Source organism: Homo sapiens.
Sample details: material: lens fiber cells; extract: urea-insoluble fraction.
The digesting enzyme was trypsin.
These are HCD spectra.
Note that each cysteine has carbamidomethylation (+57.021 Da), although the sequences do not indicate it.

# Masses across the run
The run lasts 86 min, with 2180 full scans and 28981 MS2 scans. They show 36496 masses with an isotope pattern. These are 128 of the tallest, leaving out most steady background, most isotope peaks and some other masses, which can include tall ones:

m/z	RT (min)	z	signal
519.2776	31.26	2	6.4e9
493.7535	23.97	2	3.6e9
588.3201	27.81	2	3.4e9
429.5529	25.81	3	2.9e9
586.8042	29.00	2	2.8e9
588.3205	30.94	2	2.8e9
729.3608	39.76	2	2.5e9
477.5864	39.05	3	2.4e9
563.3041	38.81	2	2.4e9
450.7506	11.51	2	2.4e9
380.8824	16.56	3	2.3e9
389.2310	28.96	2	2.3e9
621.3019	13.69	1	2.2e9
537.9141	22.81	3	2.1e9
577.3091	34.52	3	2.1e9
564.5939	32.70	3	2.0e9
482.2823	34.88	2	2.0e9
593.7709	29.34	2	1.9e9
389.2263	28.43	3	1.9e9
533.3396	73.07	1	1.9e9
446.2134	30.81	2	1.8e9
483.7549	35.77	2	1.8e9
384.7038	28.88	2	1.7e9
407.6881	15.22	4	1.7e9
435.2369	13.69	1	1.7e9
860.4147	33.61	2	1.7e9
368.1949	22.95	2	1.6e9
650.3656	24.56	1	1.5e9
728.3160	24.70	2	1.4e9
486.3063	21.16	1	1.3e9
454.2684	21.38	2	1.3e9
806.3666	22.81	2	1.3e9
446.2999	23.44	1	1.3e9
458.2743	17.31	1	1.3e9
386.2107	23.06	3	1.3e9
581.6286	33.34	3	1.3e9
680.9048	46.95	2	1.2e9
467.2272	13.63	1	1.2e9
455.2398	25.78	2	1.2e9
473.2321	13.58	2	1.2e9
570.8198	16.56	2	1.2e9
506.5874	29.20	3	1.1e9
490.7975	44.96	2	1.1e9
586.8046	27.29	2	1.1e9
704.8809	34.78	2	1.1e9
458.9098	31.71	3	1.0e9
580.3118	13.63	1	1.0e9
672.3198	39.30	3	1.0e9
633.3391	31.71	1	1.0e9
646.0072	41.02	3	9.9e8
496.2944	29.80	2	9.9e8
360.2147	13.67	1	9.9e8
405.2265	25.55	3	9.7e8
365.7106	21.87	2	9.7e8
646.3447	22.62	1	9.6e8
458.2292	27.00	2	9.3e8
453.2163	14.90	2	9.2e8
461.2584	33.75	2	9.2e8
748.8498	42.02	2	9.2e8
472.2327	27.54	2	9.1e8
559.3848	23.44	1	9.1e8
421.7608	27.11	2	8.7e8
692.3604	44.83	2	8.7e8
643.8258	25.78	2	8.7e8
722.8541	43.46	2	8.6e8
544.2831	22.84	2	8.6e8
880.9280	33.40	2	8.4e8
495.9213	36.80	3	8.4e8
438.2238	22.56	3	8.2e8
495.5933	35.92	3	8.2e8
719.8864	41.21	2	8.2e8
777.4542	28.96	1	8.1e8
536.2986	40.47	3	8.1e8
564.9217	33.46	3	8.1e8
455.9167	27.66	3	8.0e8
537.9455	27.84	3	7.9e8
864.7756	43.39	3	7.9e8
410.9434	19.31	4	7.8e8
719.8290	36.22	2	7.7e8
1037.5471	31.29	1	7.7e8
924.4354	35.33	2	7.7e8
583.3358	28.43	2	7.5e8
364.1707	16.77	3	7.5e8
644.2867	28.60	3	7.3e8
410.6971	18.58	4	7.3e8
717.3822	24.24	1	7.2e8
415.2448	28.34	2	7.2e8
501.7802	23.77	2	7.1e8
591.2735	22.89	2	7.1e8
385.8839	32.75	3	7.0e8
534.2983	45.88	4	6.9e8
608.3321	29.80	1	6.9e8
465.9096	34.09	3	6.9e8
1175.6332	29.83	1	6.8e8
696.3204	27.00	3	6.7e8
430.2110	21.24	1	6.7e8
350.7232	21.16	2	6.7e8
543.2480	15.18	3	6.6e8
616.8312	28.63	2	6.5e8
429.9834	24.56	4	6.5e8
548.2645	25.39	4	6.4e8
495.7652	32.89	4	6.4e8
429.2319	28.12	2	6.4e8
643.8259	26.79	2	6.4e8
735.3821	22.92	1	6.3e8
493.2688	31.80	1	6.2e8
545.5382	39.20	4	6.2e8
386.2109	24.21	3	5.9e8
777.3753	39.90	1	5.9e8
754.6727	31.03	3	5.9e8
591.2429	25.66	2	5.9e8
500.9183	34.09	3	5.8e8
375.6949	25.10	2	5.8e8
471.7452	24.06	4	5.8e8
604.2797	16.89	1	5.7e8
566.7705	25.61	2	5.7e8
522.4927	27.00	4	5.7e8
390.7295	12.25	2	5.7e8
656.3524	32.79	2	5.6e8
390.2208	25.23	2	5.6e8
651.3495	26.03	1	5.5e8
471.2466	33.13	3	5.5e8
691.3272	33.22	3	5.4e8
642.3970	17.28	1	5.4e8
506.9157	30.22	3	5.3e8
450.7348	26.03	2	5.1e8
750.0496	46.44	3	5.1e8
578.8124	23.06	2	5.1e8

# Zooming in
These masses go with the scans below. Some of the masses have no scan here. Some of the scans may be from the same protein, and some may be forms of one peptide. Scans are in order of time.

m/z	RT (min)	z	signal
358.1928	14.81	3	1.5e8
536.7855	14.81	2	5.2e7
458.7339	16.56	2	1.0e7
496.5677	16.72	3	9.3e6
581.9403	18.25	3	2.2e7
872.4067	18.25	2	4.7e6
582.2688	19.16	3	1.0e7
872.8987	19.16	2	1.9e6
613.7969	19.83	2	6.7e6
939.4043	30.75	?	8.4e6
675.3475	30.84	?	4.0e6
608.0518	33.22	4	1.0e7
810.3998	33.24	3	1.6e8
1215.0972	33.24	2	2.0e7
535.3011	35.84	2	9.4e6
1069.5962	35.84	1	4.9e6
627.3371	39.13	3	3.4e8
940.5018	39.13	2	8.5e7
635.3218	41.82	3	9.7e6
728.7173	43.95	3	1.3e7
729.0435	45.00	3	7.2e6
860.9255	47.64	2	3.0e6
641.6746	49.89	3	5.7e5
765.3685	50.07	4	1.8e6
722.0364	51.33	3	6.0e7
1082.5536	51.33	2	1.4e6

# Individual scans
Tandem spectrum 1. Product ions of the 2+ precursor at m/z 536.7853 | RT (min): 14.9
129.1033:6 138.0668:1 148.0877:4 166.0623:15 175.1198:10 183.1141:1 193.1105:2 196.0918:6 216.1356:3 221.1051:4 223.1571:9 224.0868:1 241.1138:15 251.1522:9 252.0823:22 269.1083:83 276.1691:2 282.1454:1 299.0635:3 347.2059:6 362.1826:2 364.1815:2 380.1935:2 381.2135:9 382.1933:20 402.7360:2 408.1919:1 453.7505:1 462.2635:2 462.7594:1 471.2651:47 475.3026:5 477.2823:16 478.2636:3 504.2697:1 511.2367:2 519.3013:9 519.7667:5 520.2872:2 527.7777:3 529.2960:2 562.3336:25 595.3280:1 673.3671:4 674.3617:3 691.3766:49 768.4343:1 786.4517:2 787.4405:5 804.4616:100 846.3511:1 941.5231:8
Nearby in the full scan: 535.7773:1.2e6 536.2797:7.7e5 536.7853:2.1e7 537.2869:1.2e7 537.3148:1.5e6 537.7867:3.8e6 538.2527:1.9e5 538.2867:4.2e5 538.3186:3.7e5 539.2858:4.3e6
Peak assignments: 175.12 -> y1, 276.17 -> y2, 347.21 -> y3, 475.30 -> y4, 562.33 -> y5, 691.38 -> y6, 804.46 -> y7, 402.74 -> y7²⁺, 941.52 -> y8, 471.27 -> y8²⁺, 269.11 -> b2, 382.19 -> b3, 511.24 -> b4, 673.37 -> y6-H2O, 786.45 -> y7-H2O, 787.44 -> y7-NH3, 462.26 -> y8-H2O²⁺, 364.18 -> b3-H2O, 241.11 -> a2, 527.78 -> prec-H2O²⁺, 216.14 -> int(SK), 223.16 -> int(HL-CO), 251.15 -> int(HL), 362.18 -> int(HLE-H2O), 380.19 -> int(HLE)
Best hit: MHLESKATR, 0.99

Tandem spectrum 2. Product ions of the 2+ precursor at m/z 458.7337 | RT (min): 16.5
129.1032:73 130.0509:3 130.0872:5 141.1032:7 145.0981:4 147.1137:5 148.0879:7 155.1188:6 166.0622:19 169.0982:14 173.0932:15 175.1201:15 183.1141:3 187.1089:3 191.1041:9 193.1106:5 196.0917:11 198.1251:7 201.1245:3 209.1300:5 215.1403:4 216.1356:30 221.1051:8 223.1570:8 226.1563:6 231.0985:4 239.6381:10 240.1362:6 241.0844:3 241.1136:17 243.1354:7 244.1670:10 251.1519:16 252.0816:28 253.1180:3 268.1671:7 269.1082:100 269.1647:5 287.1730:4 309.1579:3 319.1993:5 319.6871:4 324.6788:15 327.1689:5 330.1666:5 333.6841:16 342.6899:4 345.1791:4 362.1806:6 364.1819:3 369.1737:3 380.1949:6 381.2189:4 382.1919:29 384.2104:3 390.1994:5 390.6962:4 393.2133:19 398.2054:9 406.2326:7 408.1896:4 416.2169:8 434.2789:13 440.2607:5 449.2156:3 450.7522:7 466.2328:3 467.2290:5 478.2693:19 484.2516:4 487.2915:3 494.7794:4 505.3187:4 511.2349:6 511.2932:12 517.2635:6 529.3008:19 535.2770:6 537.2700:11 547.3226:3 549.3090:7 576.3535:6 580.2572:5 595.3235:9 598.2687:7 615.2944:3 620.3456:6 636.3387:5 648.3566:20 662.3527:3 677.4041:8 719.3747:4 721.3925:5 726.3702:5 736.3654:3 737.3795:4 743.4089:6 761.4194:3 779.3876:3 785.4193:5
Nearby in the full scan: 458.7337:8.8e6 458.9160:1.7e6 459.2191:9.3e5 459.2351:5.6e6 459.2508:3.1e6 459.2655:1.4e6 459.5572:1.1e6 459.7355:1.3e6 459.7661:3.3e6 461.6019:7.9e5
Relative to scan 1, this peptide measures about 156.10 Da lighter. Recurring here: that scan's b2, b3 and b4. Shifted by that mass: scan 1's y3 to 191.10 (y2 here), y4 to 319.20 (y3 here), y5 to 406.23 (y4 here), y6 to 535.28 (y5 here), y7 to 648.36 (y6 here).
Peak assignments: 191.10 -> y2, 319.20 -> y3, 406.23 -> y4, 535.28 -> y5, 648.36 -> y6, 324.68 -> y6²⁺, 785.42 -> y7, 393.21 -> y7²⁺, 269.11 -> b2, 382.19 -> b3, 511.23 -> b4, 598.27 -> b5, 726.37 -> b6, 173.09 -> y2-H2O, 517.26 -> y5-H2O, 384.21 -> y7-H2O²⁺, 364.18 -> b3-H2O, 580.26 -> b5-H2O, 779.39 -> b7-H2O, 390.20 -> b7-H2O²⁺, 390.70 -> b7-NH3²⁺, 241.11 -> a2, 269.16 -> int(SKA-H2O), 287.17 -> int(SKA), 327.17 -> int(ESK-H2O), 330.17 -> int(LES), 345.18 -> int(ESK), 380.19 -> int(HLE), 416.22 -> int(ESKA), 467.23 -> int(HLES)
Best hit: MHLESKAT, 0.99

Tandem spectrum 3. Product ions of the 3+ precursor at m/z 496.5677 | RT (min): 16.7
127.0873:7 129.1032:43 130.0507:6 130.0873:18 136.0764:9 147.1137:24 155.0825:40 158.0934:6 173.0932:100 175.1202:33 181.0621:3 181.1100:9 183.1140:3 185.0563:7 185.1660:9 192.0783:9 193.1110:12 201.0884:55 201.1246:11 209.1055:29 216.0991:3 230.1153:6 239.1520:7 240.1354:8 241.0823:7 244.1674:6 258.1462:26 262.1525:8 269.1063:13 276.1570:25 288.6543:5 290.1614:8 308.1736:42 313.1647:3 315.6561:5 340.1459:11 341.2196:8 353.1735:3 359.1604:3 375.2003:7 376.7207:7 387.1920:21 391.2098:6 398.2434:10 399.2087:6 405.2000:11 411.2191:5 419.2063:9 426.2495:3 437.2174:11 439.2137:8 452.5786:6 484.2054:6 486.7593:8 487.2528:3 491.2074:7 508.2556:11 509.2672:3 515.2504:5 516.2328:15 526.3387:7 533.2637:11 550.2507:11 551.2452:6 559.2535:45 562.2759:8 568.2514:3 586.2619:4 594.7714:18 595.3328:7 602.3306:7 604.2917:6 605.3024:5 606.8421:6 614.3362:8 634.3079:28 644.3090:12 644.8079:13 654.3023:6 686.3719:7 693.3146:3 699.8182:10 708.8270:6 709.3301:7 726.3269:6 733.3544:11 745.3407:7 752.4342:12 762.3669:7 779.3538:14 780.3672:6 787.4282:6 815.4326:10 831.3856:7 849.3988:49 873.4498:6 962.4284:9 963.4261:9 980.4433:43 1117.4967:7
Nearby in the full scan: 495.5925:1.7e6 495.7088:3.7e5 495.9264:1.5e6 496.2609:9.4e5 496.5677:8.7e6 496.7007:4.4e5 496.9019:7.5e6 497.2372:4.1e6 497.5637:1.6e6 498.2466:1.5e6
Peak assignments: 147.11 -> y1, 276.16 -> y2, 405.20 -> y3, 533.26 -> y4, 634.31 -> y5, 762.37 -> y6, 849.40 -> y7, 980.44 -> y8, 1117.50 -> y9, 559.25 -> y9²⁺, 594.77 -> y10²⁺, 644.31 -> y11²⁺, 708.83 -> y12²⁺, 201.09 -> b2, 508.26 -> b5, 726.33 -> b7, 129.10 -> y1-H2O, 130.09 -> y1-NH3, 258.15 -> y2-H2O, 387.19 -> y3-H2O, 515.25 -> y4-H2O, 516.23 -> y4-NH3, 745.34 -> y6-NH3, 831.39 -> y7-H2O, 962.43 -> y8-H2O, 550.25 -> y9-H2O²⁺, 586.26 -> y10-NH3²⁺, 699.82 -> y12-H2O²⁺, 173.09 -> a2, 181.11 -> int(AH-CO), 209.11 -> int(AH), 216.10 -> int(SQ), 230.12 -> int(QT), 269.11 -> int(HM), 308.17 -> int(VAH), 340.15 -> int(AHM), 359.16 -> int(TQE), 437.22 -> int(EVAH), 439.21 -> int(VAHM), 644.81 -> y11²⁺ 13C, 709.33 -> y12²⁺ 13C, 963.43 -> y8-H2O 13C
Best hit: AEVAHMSQTQEEK, 0.99

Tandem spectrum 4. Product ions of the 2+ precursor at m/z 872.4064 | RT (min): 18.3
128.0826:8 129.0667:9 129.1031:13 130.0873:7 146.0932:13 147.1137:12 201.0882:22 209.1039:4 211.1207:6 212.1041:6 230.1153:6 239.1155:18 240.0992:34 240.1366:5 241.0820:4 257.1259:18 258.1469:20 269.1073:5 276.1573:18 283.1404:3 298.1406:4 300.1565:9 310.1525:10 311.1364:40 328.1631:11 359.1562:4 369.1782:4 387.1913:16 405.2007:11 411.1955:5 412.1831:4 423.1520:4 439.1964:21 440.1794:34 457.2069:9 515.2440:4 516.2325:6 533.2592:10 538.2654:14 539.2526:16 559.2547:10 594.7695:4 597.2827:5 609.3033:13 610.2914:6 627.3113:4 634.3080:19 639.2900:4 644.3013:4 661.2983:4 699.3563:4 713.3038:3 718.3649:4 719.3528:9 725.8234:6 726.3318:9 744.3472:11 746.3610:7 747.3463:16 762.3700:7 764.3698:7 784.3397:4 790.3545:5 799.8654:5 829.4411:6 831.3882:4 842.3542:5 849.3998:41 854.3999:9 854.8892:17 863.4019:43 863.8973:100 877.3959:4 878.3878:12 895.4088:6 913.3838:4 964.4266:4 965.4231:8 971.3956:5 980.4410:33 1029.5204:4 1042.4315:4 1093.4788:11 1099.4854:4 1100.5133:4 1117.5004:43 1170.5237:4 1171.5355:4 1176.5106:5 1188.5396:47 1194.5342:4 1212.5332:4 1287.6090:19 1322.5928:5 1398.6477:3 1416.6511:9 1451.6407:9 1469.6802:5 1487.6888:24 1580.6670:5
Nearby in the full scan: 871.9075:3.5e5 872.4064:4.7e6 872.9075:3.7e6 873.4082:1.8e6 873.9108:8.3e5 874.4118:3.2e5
Against scan 3, the neutral mass is about 256.12 Da heavier. The peaks in common include scan 3's y5, y6, y7, y8, y9, y9²⁺, y10²⁺ and y11²⁺. Shifted by that mass: scan 3's b2 to 457.21 (b4 here), b5 to 764.37 (b7 here).
Peak assignments: 147.11 -> y1, 276.16 -> y2, 405.20 -> y3, 533.26 -> y4, 634.31 -> y5, 762.37 -> y6, 849.40 -> y7, 980.44 -> y8, 1117.50 -> y9, 559.25 -> y9²⁺, 1188.54 -> y10, 594.77 -> y10²⁺, 1287.61 -> y11, 644.30 -> y11²⁺, 1416.65 -> y12, 1487.69 -> y13, 744.35 -> y13²⁺, 257.13 -> b2, 328.16 -> b3, 457.21 -> b4, 627.31 -> b6, 764.37 -> b7, 895.41 -> b8, 129.10 -> y1-H2O, 130.09 -> y1-NH3, 258.15 -> y2-H2O, 387.19 -> y3-H2O, 515.24 -> y4-H2O, 516.23 -> y4-NH3, 831.39 -> y7-H2O, 1099.49 -> y9-H2O, 1170.52 -> y10-H2O, 1398.65 -> y12-H2O, 1469.68 -> y13-H2O, 799.87 -> y14-NH3²⁺, 239.12 -> b2-H2O, 240.10 -> b2-NH3, 310.15 -> b3-H2O, 311.14 -> b3-NH3, 439.20 -> b4-H2O, 440.18 -> b4-NH3, 538.27 -> b5-H2O, 539.25 -> b5-NH3, 609.30 -> b6-H2O, 610.29 -> b6-NH3, 746.36 -> b7-H2O, 747.35 -> b7-NH3, 877.40 -> b8-H2O, 878.39 -> b8-NH3, 965.42 -> b9-NH3, 1093.48 -> b10-NH3, 1194.53 -> b11-NH3, 1322.59 -> b12-NH3, 1451.64 -> b13-NH3, 725.82 -> b13-H2O²⁺, 1580.67 -> b14-NH3, 790.35 -> b14-H2O²⁺, 863.40 -> prec-H2O²⁺, 863.90 -> prec-NH3²⁺, 201.09 -> int(AE), 209.10 -> int(AH), 212.10 -> int(QT-H2O), 230.12 -> int(QT), 269.11 -> int(HM), 300.16 -> int(AEV), 359.16 -> int(TQE), 726.33 -> b13-H2O²⁺ 13C, 1171.54 -> y10-H2O 13C
Best hit: QQAEVAHMSQTQEEK, 0.99

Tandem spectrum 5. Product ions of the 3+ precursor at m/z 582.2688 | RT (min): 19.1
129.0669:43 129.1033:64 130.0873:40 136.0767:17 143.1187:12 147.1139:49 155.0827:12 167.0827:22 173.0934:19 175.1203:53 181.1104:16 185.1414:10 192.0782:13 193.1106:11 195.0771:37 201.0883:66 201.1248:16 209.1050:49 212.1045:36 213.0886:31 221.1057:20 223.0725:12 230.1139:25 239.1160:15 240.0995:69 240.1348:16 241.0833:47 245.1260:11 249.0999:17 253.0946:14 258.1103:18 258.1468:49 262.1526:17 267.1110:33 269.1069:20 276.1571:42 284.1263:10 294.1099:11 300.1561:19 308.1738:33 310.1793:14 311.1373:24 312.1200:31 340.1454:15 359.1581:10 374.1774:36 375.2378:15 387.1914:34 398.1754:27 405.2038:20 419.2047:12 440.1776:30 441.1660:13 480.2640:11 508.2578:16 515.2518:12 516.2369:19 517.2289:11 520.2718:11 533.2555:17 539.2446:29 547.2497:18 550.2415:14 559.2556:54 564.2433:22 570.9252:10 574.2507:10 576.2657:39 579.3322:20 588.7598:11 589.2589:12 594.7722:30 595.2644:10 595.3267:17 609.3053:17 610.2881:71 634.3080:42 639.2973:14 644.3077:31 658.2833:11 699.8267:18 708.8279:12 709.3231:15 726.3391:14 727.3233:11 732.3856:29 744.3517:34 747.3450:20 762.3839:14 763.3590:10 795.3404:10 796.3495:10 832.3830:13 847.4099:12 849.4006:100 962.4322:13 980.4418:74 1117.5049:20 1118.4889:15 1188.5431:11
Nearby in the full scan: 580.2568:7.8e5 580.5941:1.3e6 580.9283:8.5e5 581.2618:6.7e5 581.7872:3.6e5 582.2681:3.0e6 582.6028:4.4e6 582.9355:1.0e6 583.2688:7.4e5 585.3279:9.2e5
Compared with scan 4, the neutral mass is about 0.99 Da heavier. Recurring here: that scan's y7, y8, y9, y9²⁺, y10, y10²⁺, y11²⁺ and y13²⁺. Shifted by that mass: scan 4's b2 to 258.11.
Peak assignments: 147.11 -> y1, 276.16 -> y2, 405.20 -> y3, 533.26 -> y4, 634.31 -> y5, 849.40 -> y7, 980.44 -> y8, 1117.50 -> y9, 559.26 -> y9²⁺, 1188.54 -> y10, 594.77 -> y10²⁺, 644.31 -> y11²⁺, 708.83 -> y12²⁺, 744.35 -> y13²⁺, 258.11 -> b2, 129.10 -> y1-H2O, 130.09 -> y1-NH3, 258.15 -> y2-H2O, 387.19 -> y3-H2O, 515.25 -> y4-H2O, 516.24 -> y4-NH3, 832.38 -> y7-NH3, 962.43 -> y8-H2O, 550.24 -> y9-H2O²⁺, 699.83 -> y12-H2O²⁺, 240.10 -> b2-H2O, 241.08 -> b2-NH3, 311.14 -> b3-H2O, 312.12 -> b3-NH3, 440.18 -> b4-H2O, 441.17 -> b4-NH3, 539.24 -> b5-H2O, 610.29 -> b6-H2O, 747.35 -> b7-H2O, 374.18 -> b7-H2O²⁺, 547.25 -> b10-H2O²⁺, 230.11 -> a2, 576.27 -> prec-H2O³⁺, 173.09 -> int(Q(deam)A-CO), 181.11 -> int(AH-CO), 201.09 -> int(Q(deam)A), 209.11 -> int(AH), 269.11 -> int(HM), 300.16 -> int(AEV), 308.17 -> int(VAH), 340.15 -> int(AHM), 359.16 -> int(TQE), 709.32 -> y12²⁺ 13C
Best hit: QQ(deam)AEVAHMSQTQEEK, 0.90; Q(deam)QAEVAHMSQTQEEK, 0.10

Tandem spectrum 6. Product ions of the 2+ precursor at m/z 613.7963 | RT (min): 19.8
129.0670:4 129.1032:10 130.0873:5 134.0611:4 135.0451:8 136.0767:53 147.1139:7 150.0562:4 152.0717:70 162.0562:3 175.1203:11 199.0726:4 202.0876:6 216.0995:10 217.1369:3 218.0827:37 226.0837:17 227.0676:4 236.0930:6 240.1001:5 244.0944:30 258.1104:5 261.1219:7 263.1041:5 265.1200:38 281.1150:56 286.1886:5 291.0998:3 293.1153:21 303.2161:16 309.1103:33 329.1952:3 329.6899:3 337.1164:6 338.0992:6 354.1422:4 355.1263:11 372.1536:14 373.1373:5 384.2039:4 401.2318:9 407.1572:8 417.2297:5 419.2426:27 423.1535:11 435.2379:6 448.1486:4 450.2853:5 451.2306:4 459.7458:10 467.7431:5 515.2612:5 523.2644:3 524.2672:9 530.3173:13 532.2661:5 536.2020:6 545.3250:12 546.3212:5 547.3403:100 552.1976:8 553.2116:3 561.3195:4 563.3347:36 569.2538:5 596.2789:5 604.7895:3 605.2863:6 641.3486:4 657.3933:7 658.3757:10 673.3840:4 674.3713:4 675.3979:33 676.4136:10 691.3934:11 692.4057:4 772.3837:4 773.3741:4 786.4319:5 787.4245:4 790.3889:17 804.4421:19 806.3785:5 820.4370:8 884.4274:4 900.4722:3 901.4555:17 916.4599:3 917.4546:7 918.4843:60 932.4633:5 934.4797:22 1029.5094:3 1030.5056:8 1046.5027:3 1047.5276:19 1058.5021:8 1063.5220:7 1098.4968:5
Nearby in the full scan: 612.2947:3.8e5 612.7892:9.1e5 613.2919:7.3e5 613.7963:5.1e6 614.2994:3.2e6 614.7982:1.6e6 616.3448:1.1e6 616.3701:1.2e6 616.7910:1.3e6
Peak assignments: none made
Best hit: unidentified

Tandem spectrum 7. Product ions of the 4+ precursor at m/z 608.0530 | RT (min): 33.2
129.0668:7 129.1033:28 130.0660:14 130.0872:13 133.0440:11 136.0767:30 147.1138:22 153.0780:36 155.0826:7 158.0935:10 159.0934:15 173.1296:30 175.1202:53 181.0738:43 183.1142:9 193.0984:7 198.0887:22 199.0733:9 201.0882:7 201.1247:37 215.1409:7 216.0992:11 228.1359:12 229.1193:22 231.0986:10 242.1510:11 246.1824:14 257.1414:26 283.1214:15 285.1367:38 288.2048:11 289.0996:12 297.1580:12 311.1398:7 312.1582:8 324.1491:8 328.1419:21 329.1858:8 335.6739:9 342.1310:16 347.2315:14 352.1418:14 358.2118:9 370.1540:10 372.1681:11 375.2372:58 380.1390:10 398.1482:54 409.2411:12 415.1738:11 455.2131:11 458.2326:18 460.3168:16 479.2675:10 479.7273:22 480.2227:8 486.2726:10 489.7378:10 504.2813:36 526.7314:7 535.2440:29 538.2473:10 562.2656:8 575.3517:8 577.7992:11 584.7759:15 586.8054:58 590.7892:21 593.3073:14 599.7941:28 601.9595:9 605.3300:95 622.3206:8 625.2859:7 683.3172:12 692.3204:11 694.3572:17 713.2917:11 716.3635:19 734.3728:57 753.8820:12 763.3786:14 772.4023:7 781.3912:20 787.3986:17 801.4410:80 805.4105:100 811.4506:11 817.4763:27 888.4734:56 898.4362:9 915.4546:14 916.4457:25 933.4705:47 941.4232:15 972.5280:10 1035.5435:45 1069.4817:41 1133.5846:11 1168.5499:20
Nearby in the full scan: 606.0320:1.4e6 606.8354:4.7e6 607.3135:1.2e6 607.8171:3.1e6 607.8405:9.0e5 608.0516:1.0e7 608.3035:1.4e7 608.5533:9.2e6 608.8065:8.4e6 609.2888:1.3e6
Peak assignments: 175.12 -> y1, 288.20 -> y2, 375.24 -> y3, 504.28 -> y4, 605.33 -> y5, 734.37 -> y6, 805.41 -> y7, 933.47 -> y8, 1133.58 -> y10, 229.12 -> b2, 479.27 -> b4, 593.31 -> b5, 297.16 -> b5²⁺, 694.36 -> b6, 781.39 -> b7, 941.42 -> b8, 1069.48 -> b9, 535.24 -> b9²⁺, 1168.55 -> b10, 584.78 -> b10²⁺, 692.32 -> b12²⁺, 158.09 -> y1-NH3, 358.21 -> y3-NH3, 486.27 -> y4-H2O, 716.36 -> y6-H2O, 787.40 -> y7-H2O, 915.45 -> y8-H2O, 916.45 -> y8-NH3, 458.23 -> y8-H2O²⁺, 622.32 -> y11-H2O²⁺, 763.38 -> b7-H2O, 526.73 -> b9-NH3²⁺, 683.32 -> b12-H2O²⁺, 201.12 -> a2, 198.09 -> int(NT-H2O), 201.09 -> int(AE), 216.10 -> int(NT), 228.14 -> int(QV), 231.10 -> int(ET), 242.15 -> int(LQ), 289.10 -> int(CQ), 329.19 -> int(QSL), 133.04 -> immonium C(cam)
Best hit: VELHNTSCQVQSLQAETESLR, 0.99

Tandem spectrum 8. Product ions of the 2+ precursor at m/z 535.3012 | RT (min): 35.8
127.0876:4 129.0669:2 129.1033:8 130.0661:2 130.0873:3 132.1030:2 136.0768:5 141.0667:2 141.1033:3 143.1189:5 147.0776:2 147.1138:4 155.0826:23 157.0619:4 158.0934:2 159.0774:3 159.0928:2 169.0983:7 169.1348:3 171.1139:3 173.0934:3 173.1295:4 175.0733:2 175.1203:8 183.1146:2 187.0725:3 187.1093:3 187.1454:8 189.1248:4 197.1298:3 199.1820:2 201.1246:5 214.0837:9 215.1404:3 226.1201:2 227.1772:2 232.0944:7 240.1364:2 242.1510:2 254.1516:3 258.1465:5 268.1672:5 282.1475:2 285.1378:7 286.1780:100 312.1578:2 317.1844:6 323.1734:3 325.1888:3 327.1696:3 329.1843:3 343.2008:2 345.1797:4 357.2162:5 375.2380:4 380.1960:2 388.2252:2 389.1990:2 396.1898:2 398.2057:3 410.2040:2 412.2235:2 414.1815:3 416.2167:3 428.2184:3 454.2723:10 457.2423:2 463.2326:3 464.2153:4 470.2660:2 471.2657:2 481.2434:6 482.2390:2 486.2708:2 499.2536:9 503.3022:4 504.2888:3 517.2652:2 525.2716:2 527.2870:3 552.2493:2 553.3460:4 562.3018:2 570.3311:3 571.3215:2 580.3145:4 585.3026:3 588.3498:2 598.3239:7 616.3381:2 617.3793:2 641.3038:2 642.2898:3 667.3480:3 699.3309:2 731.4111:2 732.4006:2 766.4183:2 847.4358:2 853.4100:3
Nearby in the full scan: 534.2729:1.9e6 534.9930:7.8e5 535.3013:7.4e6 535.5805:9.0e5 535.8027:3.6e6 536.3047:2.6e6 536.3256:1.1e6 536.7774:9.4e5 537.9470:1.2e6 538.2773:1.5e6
Peak assignments: 132.10 -> y1, 189.12 -> y2, 286.18 -> y3, 357.22 -> y4, 454.27 -> y5, 175.07 -> b2, 232.09 -> b3, 345.18 -> b4, 416.22 -> b5, 517.27 -> b6, 616.34 -> b7, 171.11 -> y2-H2O, 268.17 -> y3-H2O, 157.06 -> b2-H2O, 214.08 -> b3-H2O, 327.17 -> b4-H2O, 398.21 -> b5-H2O, 499.25 -> b6-H2O, 598.32 -> b7-H2O, 766.42 -> b9-H2O, 147.08 -> a2, 317.18 -> a4, 388.23 -> a5, 127.09 -> int(PG-CO), 141.10 -> int(PA-CO), 155.08 -> int(PG), 169.10 -> int(PA), 169.13 -> int(VP-CO), 173.09 -> int(AT), 173.13 -> int(TV-CO), 183.11 -> int(TV-H2O), 197.13 -> int(VP), 201.12 -> int(TV), 226.12 -> int(APG), 240.14 -> int(SGL-H2O), 242.15 -> int(GLA), 258.15 -> int(SGL), 323.17 -> int(PAPG), 329.18 -> int(SGLA), 343.20 -> int(GLAT)
Best hit: SSGLATVPAPGL, 0.99

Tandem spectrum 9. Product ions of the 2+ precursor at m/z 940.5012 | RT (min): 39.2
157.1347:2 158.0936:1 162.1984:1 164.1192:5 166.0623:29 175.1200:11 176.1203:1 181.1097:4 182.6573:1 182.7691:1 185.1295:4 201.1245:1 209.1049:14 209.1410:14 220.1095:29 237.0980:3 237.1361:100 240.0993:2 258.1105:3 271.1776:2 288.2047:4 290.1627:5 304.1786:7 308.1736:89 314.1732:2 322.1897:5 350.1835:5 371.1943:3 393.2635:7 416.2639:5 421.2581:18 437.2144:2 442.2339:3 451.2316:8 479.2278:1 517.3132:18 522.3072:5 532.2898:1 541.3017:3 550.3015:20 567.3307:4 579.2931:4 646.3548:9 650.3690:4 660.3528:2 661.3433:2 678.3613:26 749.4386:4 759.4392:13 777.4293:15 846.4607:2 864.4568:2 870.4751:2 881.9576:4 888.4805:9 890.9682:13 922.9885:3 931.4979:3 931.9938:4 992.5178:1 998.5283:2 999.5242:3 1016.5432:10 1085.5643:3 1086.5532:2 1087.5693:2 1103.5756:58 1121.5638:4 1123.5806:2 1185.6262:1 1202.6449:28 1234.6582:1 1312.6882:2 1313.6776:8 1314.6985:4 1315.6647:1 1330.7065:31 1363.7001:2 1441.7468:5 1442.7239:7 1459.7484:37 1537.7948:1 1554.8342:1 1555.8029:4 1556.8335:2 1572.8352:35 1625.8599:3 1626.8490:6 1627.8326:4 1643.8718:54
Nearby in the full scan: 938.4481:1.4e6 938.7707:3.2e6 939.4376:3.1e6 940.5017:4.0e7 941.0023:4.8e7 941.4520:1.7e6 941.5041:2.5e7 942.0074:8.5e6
Peak assignments: 175.12 -> y1, 288.20 -> y2, 416.26 -> y3, 517.31 -> y4, 646.35 -> y5, 759.44 -> y6, 888.48 -> y7, 1016.54 -> y8, 1103.58 -> y9, 1202.64 -> y10, 1330.71 -> y11, 1459.75 -> y12, 1572.84 -> y13, 1643.87 -> y14, 890.97 -> y15²⁺, 237.14 -> b2, 308.17 -> b3, 421.26 -> b4, 550.30 -> b5, 678.36 -> b6, 777.43 -> b7, 864.46 -> b8, 992.52 -> b9, 1121.56 -> b10, 1234.66 -> b11, 1363.70 -> b12, 158.09 -> y1-NH3, 271.18 -> y2-NH3, 870.48 -> y7-H2O, 998.53 -> y8-H2O, 999.52 -> y8-NH3, 1085.56 -> y9-H2O, 1086.55 -> y9-NH3, 1185.63 -> y10-NH3, 1312.69 -> y11-H2O, 1313.68 -> y11-NH3, 1441.75 -> y12-H2O, 1442.72 -> y12-NH3, 1554.83 -> y13-H2O, 1555.80 -> y13-NH3, 1625.86 -> y14-H2O, 1626.85 -> y14-NH3, 881.96 -> y15-H2O²⁺, 290.16 -> b3-H2O, 532.29 -> b5-H2O, 660.35 -> b6-H2O, 209.14 -> a2, 393.26 -> a4, 522.31 -> a5, 650.37 -> a6, 749.44 -> a7, 931.50 -> prec-H2O²⁺, 931.99 -> prec-NH3²⁺, 157.13 -> int(AL-CO), 181.11 -> int(HA-CO), 185.13 -> int(AL), 209.10 -> int(HA), 240.10 -> int(EQ-H2O), 258.11 -> int(EQ), 314.17 -> int(ALE), 322.19 -> int(HAL), 371.19 -> int(LEQ), 442.23 -> int(ALEQ), 451.23 -> int(HALE)
Best hit: VHALEQVSQELETQLR, 0.99

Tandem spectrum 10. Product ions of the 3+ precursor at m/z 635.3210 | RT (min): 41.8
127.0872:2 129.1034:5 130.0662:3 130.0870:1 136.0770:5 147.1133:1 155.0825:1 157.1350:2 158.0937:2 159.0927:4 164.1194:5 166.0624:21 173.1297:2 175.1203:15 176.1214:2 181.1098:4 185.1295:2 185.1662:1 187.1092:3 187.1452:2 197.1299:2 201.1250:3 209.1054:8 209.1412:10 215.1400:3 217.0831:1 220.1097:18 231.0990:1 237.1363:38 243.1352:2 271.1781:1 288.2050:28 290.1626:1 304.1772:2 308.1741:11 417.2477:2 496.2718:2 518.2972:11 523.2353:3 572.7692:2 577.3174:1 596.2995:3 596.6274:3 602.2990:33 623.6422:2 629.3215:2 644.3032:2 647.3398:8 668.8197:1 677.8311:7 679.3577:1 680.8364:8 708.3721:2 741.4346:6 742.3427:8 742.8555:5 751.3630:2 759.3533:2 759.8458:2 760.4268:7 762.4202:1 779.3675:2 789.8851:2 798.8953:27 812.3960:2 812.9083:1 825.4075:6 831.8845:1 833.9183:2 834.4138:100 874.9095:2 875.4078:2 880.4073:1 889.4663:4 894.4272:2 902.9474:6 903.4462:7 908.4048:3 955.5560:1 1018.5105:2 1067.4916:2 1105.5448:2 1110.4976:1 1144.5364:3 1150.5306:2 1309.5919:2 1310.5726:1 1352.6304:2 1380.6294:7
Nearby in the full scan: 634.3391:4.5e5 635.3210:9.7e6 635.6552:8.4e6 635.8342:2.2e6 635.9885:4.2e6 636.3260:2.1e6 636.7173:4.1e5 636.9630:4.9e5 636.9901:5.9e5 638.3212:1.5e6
Peak assignments: 175.12 -> y1, 288.21 -> y2, 677.83 -> y11²⁺, 798.90 -> y13²⁺, 834.41 -> y14²⁺, 902.95 -> y15²⁺, 602.30 -> y15³⁺, 237.14 -> b2, 308.17 -> b3, 158.09 -> y1-NH3, 271.18 -> y2-NH3, 741.43 -> y6-H2O, 894.43 -> y7-H2O, 1110.50 -> y9-NH3, 789.89 -> y13-H2O²⁺, 825.41 -> y14-H2O²⁺, 290.16 -> b3-H2O, 209.14 -> a2, 629.32 -> prec-H2O³⁺, 157.14 -> int(AL-CO), 181.11 -> int(HA-CO), 185.13 -> int(AL), 187.11 -> int(VS), 209.11 -> int(HA), 215.14 -> int(LE-CO), 231.10 -> int(ET), 243.14 -> int(LE), 176.12 -> y1 13C, 903.45 -> y15²⁺ 13C
Best hit: VHALEQVSQELETQLR with an aluminium ion in place of three protons (+23.958 Da) (unlocalised), 0.40; something unlisted, 0.60

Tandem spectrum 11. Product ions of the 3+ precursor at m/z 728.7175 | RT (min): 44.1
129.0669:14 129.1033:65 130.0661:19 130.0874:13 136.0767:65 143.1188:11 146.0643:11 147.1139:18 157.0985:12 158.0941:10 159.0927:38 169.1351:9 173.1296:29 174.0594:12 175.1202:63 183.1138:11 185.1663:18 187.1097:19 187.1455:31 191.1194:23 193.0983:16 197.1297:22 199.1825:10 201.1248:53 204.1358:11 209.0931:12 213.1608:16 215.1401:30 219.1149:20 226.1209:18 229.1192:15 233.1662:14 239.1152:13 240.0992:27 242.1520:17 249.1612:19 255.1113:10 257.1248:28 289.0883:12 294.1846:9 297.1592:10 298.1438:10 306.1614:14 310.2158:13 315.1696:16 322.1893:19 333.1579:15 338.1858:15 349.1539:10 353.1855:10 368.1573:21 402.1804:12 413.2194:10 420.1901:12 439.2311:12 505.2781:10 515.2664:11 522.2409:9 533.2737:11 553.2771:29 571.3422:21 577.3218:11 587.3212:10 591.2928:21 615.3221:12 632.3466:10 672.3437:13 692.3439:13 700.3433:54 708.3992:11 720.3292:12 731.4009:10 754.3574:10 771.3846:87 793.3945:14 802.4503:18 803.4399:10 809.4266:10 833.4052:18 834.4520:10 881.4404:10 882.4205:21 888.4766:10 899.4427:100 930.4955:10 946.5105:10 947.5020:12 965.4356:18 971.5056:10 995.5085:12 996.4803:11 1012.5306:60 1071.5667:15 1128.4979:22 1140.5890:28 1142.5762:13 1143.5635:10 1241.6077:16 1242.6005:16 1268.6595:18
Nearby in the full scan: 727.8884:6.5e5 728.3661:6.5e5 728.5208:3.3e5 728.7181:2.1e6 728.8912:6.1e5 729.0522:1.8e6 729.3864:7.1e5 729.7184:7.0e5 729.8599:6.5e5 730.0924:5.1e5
Peak assignments: 175.12 -> y1, 338.19 -> y2, 439.23 -> y3, 553.28 -> y4, 700.34 -> y5, 771.38 -> y6, 899.44 -> y7, 1012.53 -> y8, 1140.59 -> y9, 1268.66 -> y10, 219.11 -> b2, 333.16 -> b3, 420.19 -> b4, 533.27 -> b5, 632.35 -> b6, 158.09 -> y1-NH3, 754.36 -> y6-NH3, 881.44 -> y7-H2O, 882.42 -> y7-NH3, 995.51 -> y8-NH3, 402.18 -> b4-H2O, 515.27 -> b5-H2O, 615.32 -> b6-NH3, 672.34 -> b7-NH3, 191.12 -> a2, 505.28 -> a5, 297.16 -> int(NSL-H2O), 315.17 -> int(NSL), 413.22 -> int(GVQQ), 136.08 -> immonium Y
Best hit: FANSLVGVQQQLQAFNTYR, 0.99

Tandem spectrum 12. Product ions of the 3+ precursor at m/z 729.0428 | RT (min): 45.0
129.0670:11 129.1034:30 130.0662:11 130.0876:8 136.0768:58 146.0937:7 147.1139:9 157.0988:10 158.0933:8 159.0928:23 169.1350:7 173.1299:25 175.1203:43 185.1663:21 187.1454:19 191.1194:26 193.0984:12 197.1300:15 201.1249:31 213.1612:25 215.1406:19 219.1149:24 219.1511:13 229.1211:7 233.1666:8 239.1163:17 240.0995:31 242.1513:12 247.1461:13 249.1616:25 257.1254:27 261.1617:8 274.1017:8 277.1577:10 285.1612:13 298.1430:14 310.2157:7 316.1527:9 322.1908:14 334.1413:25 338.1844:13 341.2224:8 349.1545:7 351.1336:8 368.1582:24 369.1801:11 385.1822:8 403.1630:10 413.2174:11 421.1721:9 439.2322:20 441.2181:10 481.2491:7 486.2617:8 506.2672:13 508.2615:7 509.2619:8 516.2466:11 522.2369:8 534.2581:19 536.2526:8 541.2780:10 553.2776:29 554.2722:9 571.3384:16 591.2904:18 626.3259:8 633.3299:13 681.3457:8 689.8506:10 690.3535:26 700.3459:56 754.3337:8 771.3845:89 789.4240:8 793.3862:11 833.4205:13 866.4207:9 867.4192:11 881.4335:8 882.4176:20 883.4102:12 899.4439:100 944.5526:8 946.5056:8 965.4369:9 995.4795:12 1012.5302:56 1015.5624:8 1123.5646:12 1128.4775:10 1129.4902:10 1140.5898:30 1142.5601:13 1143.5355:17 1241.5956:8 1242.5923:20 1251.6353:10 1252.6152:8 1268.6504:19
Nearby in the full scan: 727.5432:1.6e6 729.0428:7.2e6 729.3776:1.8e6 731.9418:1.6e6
Against scan 11, the neutral mass is about 0.98 Da heavier. The peaks in common include that scan's y3, y4, y5, y6, y7, y8, y9 and y10. Shifted by that mass: scan 11's b3 to 334.14, b4 to 421.17, b5 to 534.26, b6 to 633.33.
Peak assignments: 175.12 -> y1, 338.18 -> y2, 439.23 -> y3, 553.28 -> y4, 700.35 -> y5, 771.38 -> y6, 899.44 -> y7, 1012.53 -> y8, 1140.59 -> y9, 1268.65 -> y10, 219.11 -> b2, 334.14 -> b3, 421.17 -> b4, 534.26 -> b5, 633.33 -> b6, 690.35 -> b7, 789.42 -> b8, 158.09 -> y1-NH3, 536.25 -> y4-NH3, 881.43 -> y7-H2O, 882.42 -> y7-NH3, 441.22 -> y7-H2O²⁺, 1123.56 -> y9-NH3, 689.85 -> y11-H2O²⁺, 403.16 -> b4-H2O, 516.25 -> b5-H2O, 191.12 -> a2, 506.27 -> a5, 129.10 -> int(VG-CO), 157.10 -> int(VG), 173.13 -> int(SL-CO), 185.17 -> int(LV-CO), 201.12 -> int(SL), 213.16 -> int(LV), 242.15 -> int(QL), 257.13 -> int(QQ), 298.14 -> int(N(deam)SL-H2O), 316.15 -> int(N(deam)SL), 413.22 -> int(GVQQ), 136.08 -> immonium Y
Best hit: FAN(deam)SLVGVQQQLQAFNTYR, 0.99

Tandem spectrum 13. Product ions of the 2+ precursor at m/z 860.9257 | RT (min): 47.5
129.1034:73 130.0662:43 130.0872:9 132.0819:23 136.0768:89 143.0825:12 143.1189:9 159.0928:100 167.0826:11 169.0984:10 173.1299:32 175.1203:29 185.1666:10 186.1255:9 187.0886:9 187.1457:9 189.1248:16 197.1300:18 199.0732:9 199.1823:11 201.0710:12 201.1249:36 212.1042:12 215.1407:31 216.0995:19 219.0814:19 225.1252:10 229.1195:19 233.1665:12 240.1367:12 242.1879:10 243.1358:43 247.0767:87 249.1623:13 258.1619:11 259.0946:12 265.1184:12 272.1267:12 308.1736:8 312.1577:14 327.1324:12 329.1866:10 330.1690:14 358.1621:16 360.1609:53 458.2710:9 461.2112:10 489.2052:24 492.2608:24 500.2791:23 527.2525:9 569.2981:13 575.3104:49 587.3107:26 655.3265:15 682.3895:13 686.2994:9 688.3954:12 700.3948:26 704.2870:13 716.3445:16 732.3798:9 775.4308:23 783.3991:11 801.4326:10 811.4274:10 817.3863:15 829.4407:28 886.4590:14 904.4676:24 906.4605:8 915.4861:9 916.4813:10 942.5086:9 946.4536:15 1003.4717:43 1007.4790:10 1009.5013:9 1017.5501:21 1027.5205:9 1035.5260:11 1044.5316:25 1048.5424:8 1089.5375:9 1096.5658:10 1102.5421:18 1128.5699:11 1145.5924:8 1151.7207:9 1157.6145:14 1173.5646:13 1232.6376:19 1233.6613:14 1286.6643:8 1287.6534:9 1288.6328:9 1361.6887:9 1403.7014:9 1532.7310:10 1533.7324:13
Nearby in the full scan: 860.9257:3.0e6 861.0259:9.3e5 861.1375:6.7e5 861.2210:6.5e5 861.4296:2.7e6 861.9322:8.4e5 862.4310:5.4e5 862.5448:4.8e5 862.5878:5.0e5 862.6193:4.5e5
Peak assignments: 189.12 -> y2, 575.31 -> y5, 688.40 -> y6, 775.43 -> y7, 904.47 -> y8, 1017.55 -> y9, 1145.59 -> y10, 1232.64 -> y11, 1361.69 -> y12, 247.08 -> b2, 360.16 -> b3, 489.21 -> b4, 704.29 -> b6, 817.39 -> b7, 1403.70 -> b12, 1532.73 -> b13, 886.46 -> y8-H2O, 500.28 -> y9-H2O²⁺, 1128.57 -> y10-NH3, 686.30 -> b6-H2O, 219.08 -> a2, 461.21 -> a4, 312.16 -> int(LES-H2O), 329.19 -> int(SQI), 330.17 -> int(LES), 358.16 -> int(DLE), 1533.73 -> b13 13C
Best hit: MDLESQIESLKEELG, 0.99

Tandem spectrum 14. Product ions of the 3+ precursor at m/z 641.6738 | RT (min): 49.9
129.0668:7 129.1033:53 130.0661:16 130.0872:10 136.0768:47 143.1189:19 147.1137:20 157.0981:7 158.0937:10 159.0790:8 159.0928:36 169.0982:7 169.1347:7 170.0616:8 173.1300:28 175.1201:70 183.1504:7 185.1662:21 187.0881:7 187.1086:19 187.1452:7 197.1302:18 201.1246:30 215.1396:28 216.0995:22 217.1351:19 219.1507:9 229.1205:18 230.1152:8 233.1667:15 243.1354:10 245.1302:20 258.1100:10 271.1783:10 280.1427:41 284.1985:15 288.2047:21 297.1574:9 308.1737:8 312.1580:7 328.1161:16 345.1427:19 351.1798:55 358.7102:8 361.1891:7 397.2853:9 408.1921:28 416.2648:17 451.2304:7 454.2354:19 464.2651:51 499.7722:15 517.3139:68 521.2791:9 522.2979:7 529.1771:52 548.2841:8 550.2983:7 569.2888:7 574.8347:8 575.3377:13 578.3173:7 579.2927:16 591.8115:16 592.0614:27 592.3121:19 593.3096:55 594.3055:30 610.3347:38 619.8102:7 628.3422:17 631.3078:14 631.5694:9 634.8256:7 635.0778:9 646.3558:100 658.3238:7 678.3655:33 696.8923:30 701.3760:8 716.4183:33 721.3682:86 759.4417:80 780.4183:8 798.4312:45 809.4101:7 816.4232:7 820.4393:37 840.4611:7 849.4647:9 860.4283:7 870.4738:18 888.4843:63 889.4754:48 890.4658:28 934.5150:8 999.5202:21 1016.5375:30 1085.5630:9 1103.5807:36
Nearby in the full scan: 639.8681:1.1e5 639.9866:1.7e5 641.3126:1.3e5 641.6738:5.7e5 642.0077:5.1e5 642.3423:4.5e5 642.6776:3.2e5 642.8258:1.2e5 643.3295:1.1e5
Against scan 9, this peptide measures about 43.01 Da heavier. The peaks in common include scan 9's y2, y3, y4, y5, y6, y7, y8 and y9. Moved by the same mass: scan 9's b2 to 280.14, b3 to 351.18, b4 to 464.27, b5 to 593.31, b6 to 721.37.
Peak assignments: 175.12 -> y1, 288.20 -> y2, 416.26 -> y3, 517.31 -> y4, 646.36 -> y5, 759.44 -> y6, 888.48 -> y7, 1016.54 -> y8, 1103.58 -> y9, 280.14 -> b2, 351.18 -> b3, 464.27 -> b4, 593.31 -> b5, 297.16 -> b5²⁺, 721.37 -> b6, 361.19 -> b6²⁺, 820.44 -> b7, 454.24 -> b8²⁺, 158.09 -> y1-NH3, 271.18 -> y2-NH3, 628.34 -> y5-H2O, 870.47 -> y7-H2O, 999.52 -> y8-NH3, 499.77 -> y8-H2O²⁺, 1085.56 -> y9-H2O, 809.41 -> b14-H2O²⁺, 169.10 -> int(VS-H2O), 187.11 -> int(VS), 215.14 -> int(LE-CO), 216.10 -> int(SQ), 230.12 -> int(TQ), 243.14 -> int(LE), 258.11 -> int(EQ), 345.14 -> int(SQE), 451.23 -> int(HALE)
Best hit: (carb)-VHALEQVSQELETQLR, 0.90

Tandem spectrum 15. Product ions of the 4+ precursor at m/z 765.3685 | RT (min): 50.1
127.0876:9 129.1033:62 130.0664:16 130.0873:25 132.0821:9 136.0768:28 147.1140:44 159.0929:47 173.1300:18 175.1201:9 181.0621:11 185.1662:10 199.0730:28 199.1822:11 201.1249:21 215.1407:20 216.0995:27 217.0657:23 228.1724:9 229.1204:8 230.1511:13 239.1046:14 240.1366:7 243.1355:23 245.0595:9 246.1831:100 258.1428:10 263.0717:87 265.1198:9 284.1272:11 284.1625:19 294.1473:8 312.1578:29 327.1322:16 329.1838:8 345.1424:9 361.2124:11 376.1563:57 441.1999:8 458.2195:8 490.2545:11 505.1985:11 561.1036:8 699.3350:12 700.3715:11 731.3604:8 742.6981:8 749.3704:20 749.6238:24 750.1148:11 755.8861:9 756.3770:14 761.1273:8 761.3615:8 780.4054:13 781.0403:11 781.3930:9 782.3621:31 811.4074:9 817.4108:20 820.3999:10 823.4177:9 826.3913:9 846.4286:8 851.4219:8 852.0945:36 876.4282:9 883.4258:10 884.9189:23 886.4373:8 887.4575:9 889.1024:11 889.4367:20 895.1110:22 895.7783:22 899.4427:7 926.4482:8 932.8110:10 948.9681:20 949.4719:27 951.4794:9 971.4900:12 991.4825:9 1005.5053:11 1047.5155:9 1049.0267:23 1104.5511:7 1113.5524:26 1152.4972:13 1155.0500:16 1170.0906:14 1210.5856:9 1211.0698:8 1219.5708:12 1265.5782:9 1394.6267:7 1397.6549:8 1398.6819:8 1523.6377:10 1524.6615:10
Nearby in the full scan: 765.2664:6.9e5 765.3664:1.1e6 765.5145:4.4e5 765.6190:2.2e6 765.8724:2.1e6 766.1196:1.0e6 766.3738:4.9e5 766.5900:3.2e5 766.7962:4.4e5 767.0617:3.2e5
Peak assignments: 147.11 -> y1, 246.18 -> y2, 361.21 -> y3, 490.25 -> y4, 782.36 -> y6, 1397.65 -> y12, 699.34 -> y12²⁺, 755.89 -> y13²⁺, 820.40 -> y14²⁺, 884.92 -> y15²⁺, 948.97 -> y16²⁺, 1005.51 -> y17²⁺, 1049.03 -> y18²⁺, 1113.55 -> y19²⁺, 742.70 -> y19³⁺, 1170.09 -> y20²⁺, 780.41 -> y20³⁺, 852.09 -> y22³⁺, 895.11 -> y23³⁺, 932.81 -> y24³⁺, 263.07 -> b2, 376.16 -> b3, 505.20 -> b4, 129.10 -> y1-H2O, 130.09 -> y1-NH3, 228.17 -> y2-H2O, 1104.55 -> y19-H2O²⁺, 199.07 -> b2-CH4SO, 245.06 -> b2-H2O, 312.16 -> b3-CH4SO, 441.20 -> b4-CH4SO, 749.37 -> prec-CH4SO⁴⁺, 173.13 -> int(SL-CO), 201.12 -> int(SL), 215.14 -> int(LE-CO), 216.10 -> int(SQ), 229.12 -> int(DL), 243.14 -> int(LE), 327.13 -> int(ESQ-H2O), 329.18 -> int(SQI), 345.14 -> int(ESQ), 136.08 -> immonium Y, 749.62 -> prec-CH4SO⁴⁺ 13C, 949.47 -> y16²⁺ 13C
Best hit: M(ox)DLESQIESLKEELGSLSRN(deam)YEEDVK, 0.95

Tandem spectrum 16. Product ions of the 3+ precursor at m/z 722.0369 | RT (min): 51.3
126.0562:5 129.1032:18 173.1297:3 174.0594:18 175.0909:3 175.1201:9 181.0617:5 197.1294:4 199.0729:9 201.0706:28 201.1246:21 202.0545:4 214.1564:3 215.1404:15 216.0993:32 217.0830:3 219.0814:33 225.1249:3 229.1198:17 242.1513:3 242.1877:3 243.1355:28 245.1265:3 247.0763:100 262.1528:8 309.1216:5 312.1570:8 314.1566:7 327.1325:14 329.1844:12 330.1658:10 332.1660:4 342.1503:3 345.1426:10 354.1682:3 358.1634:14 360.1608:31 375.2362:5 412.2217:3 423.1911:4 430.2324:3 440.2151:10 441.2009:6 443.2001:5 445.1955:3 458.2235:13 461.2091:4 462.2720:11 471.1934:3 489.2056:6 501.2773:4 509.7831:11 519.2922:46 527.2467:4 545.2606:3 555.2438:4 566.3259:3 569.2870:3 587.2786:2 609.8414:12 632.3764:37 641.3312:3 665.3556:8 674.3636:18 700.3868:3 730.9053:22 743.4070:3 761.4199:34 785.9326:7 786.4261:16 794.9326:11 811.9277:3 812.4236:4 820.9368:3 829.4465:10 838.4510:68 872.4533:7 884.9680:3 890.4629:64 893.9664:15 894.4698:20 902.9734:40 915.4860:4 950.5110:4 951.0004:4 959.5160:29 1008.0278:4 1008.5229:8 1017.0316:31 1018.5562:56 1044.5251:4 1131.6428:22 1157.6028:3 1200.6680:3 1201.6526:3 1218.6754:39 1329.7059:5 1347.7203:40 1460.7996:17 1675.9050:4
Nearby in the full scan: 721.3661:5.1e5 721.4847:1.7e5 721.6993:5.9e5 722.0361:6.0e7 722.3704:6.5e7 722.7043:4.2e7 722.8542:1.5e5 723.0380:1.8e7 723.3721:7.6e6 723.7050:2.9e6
Relative to scan 13, the neutral mass is about 443.25 Da heavier. The peaks in common include scan 13's b2, b3 and b4. Moved by the same mass: that scan's y2 to 632.38 (y6 here), y5 to 1018.56 (y9 here), y6 to 1131.64 (y10 here), y7 to 1218.68 (y11 here), y8 to 1347.72 (y12 here).
Peak assignments: 175.12 -> y1, 262.15 -> y2, 375.24 -> y3, 462.27 -> y4, 519.29 -> y5, 632.38 -> y6, 761.42 -> y7, 890.46 -> y8, 1018.56 -> y9, 509.78 -> y9²⁺, 1131.64 -> y10, 566.33 -> y10²⁺, 1218.68 -> y11, 609.84 -> y11²⁺, 1347.72 -> y12, 674.36 -> y12²⁺, 1460.80 -> y13, 730.91 -> y13²⁺, 794.93 -> y14²⁺, 1675.91 -> y15, 838.45 -> y15²⁺, 902.97 -> y16²⁺, 959.52 -> y17²⁺, 1017.03 -> y18²⁺, 247.08 -> b2, 360.16 -> b3, 489.21 -> b4, 245.13 -> y2-NH3, 501.28 -> y5-H2O, 743.41 -> y7-H2O, 872.45 -> y8-H2O, 1200.67 -> y11-H2O, 1201.65 -> y11-NH3, 1329.71 -> y12-H2O, 665.36 -> y12-H2O²⁺, 785.93 -> y14-H2O²⁺, 786.43 -> y14-NH3²⁺, 829.45 -> y15-H2O²⁺, 893.97 -> y16-H2O²⁺, 950.51 -> y17-H2O²⁺, 951.00 -> y17-NH3²⁺, 1008.03 -> y18-H2O²⁺, 1008.52 -> y18-NH3²⁺, 342.15 -> b3-H2O, 471.19 -> b4-H2O, 219.08 -> a2, 332.17 -> a3, 461.21 -> a4, 173.13 -> int(SL-CO), 199.07 -> int(ES-H2O), 201.12 -> int(SL), 214.16 -> int(QI-CO), 215.14 -> int(LE-CO), 216.10 -> int(SQ), 217.08 -> int(ES), 225.12 -> int(LE-H2O), 229.12 -> int(DL), 242.15 -> int(QI), 242.19 -> int(LK), 243.14 -> int(LE), 312.16 -> int(LES-H2O), 327.13 -> int(ESQ-H2O), 329.18 -> int(SQI), 330.17 -> int(LES), 345.14 -> int(ESQ), 358.16 -> int(DLE), 445.20 -> int(DLES), 894.47 -> y16-H2O²⁺ 13C
Best hit: MDLESQIESLKEELGSLSR, 0.99

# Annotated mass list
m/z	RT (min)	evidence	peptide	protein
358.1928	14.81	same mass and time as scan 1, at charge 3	MHLESKATR	BFSP2
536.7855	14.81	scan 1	MHLESKATR	BFSP2
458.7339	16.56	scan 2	MHLESKAT	BFSP2
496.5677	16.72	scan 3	AEVAHMSQTQEEK	BFSP2
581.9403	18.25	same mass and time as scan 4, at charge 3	QQAEVAHMSQTQEEK	BFSP2
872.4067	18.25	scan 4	QQAEVAHMSQTQEEK	BFSP2
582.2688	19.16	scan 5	QQ(deam)AEVAHMSQTQEEK (site uncertain)	BFSP2
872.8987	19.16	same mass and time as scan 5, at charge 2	QQ(deam)AEVAHMSQTQEEK (site uncertain)	BFSP2
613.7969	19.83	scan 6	unlabelled	-
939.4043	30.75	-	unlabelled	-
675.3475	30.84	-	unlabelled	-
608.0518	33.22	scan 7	VELHNTSCQVQSLQAETESLR	BFSP2
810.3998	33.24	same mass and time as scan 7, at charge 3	VELHNTSCQVQSLQAETESLR	BFSP2
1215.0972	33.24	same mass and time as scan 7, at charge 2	VELHNTSCQVQSLQAETESLR	BFSP2
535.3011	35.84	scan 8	SSGLATVPAPGL	BFSP2
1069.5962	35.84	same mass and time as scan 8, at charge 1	SSGLATVPAPGL	BFSP2
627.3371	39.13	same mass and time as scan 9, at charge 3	VHALEQVSQELETQLR	BFSP2
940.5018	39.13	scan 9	VHALEQVSQELETQLR	BFSP2
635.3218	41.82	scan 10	VHALEQVSQELETQLR with an aluminium ion in place of three protons (+23.958 Da) (unlocalised) (only a guess)	BFSP2, if the peptide is right
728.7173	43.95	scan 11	FANSLVGVQQQLQAFNTYR	SPTBN1
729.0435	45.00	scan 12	FAN(deam)SLVGVQQQLQAFNTYR	SPTBN1
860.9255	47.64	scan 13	MDLESQIESLKEELG	BFSP2
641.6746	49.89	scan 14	(carb)-VHALEQVSQELETQLR	BFSP2
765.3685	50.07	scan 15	M(ox)DLESQIESLKEELGSLSRN(deam)YEEDVK	BFSP2
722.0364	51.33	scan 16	MDLESQIESLKEELGSLSR	BFSP2
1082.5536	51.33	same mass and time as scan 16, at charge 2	MDLESQIESLKEELGSLSR	BFSP2

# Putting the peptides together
- Scans 1, 2, 3, 4, 5, 7, 8, 9, 13, 14, 15 and 16: 10 peptides of Phakinin (BFSP2, Q13515). These scans cover residues 90-101, 122-146, 221-246, 298-312 and 319-339 of its 415 residues. Scan 10 may belong here too.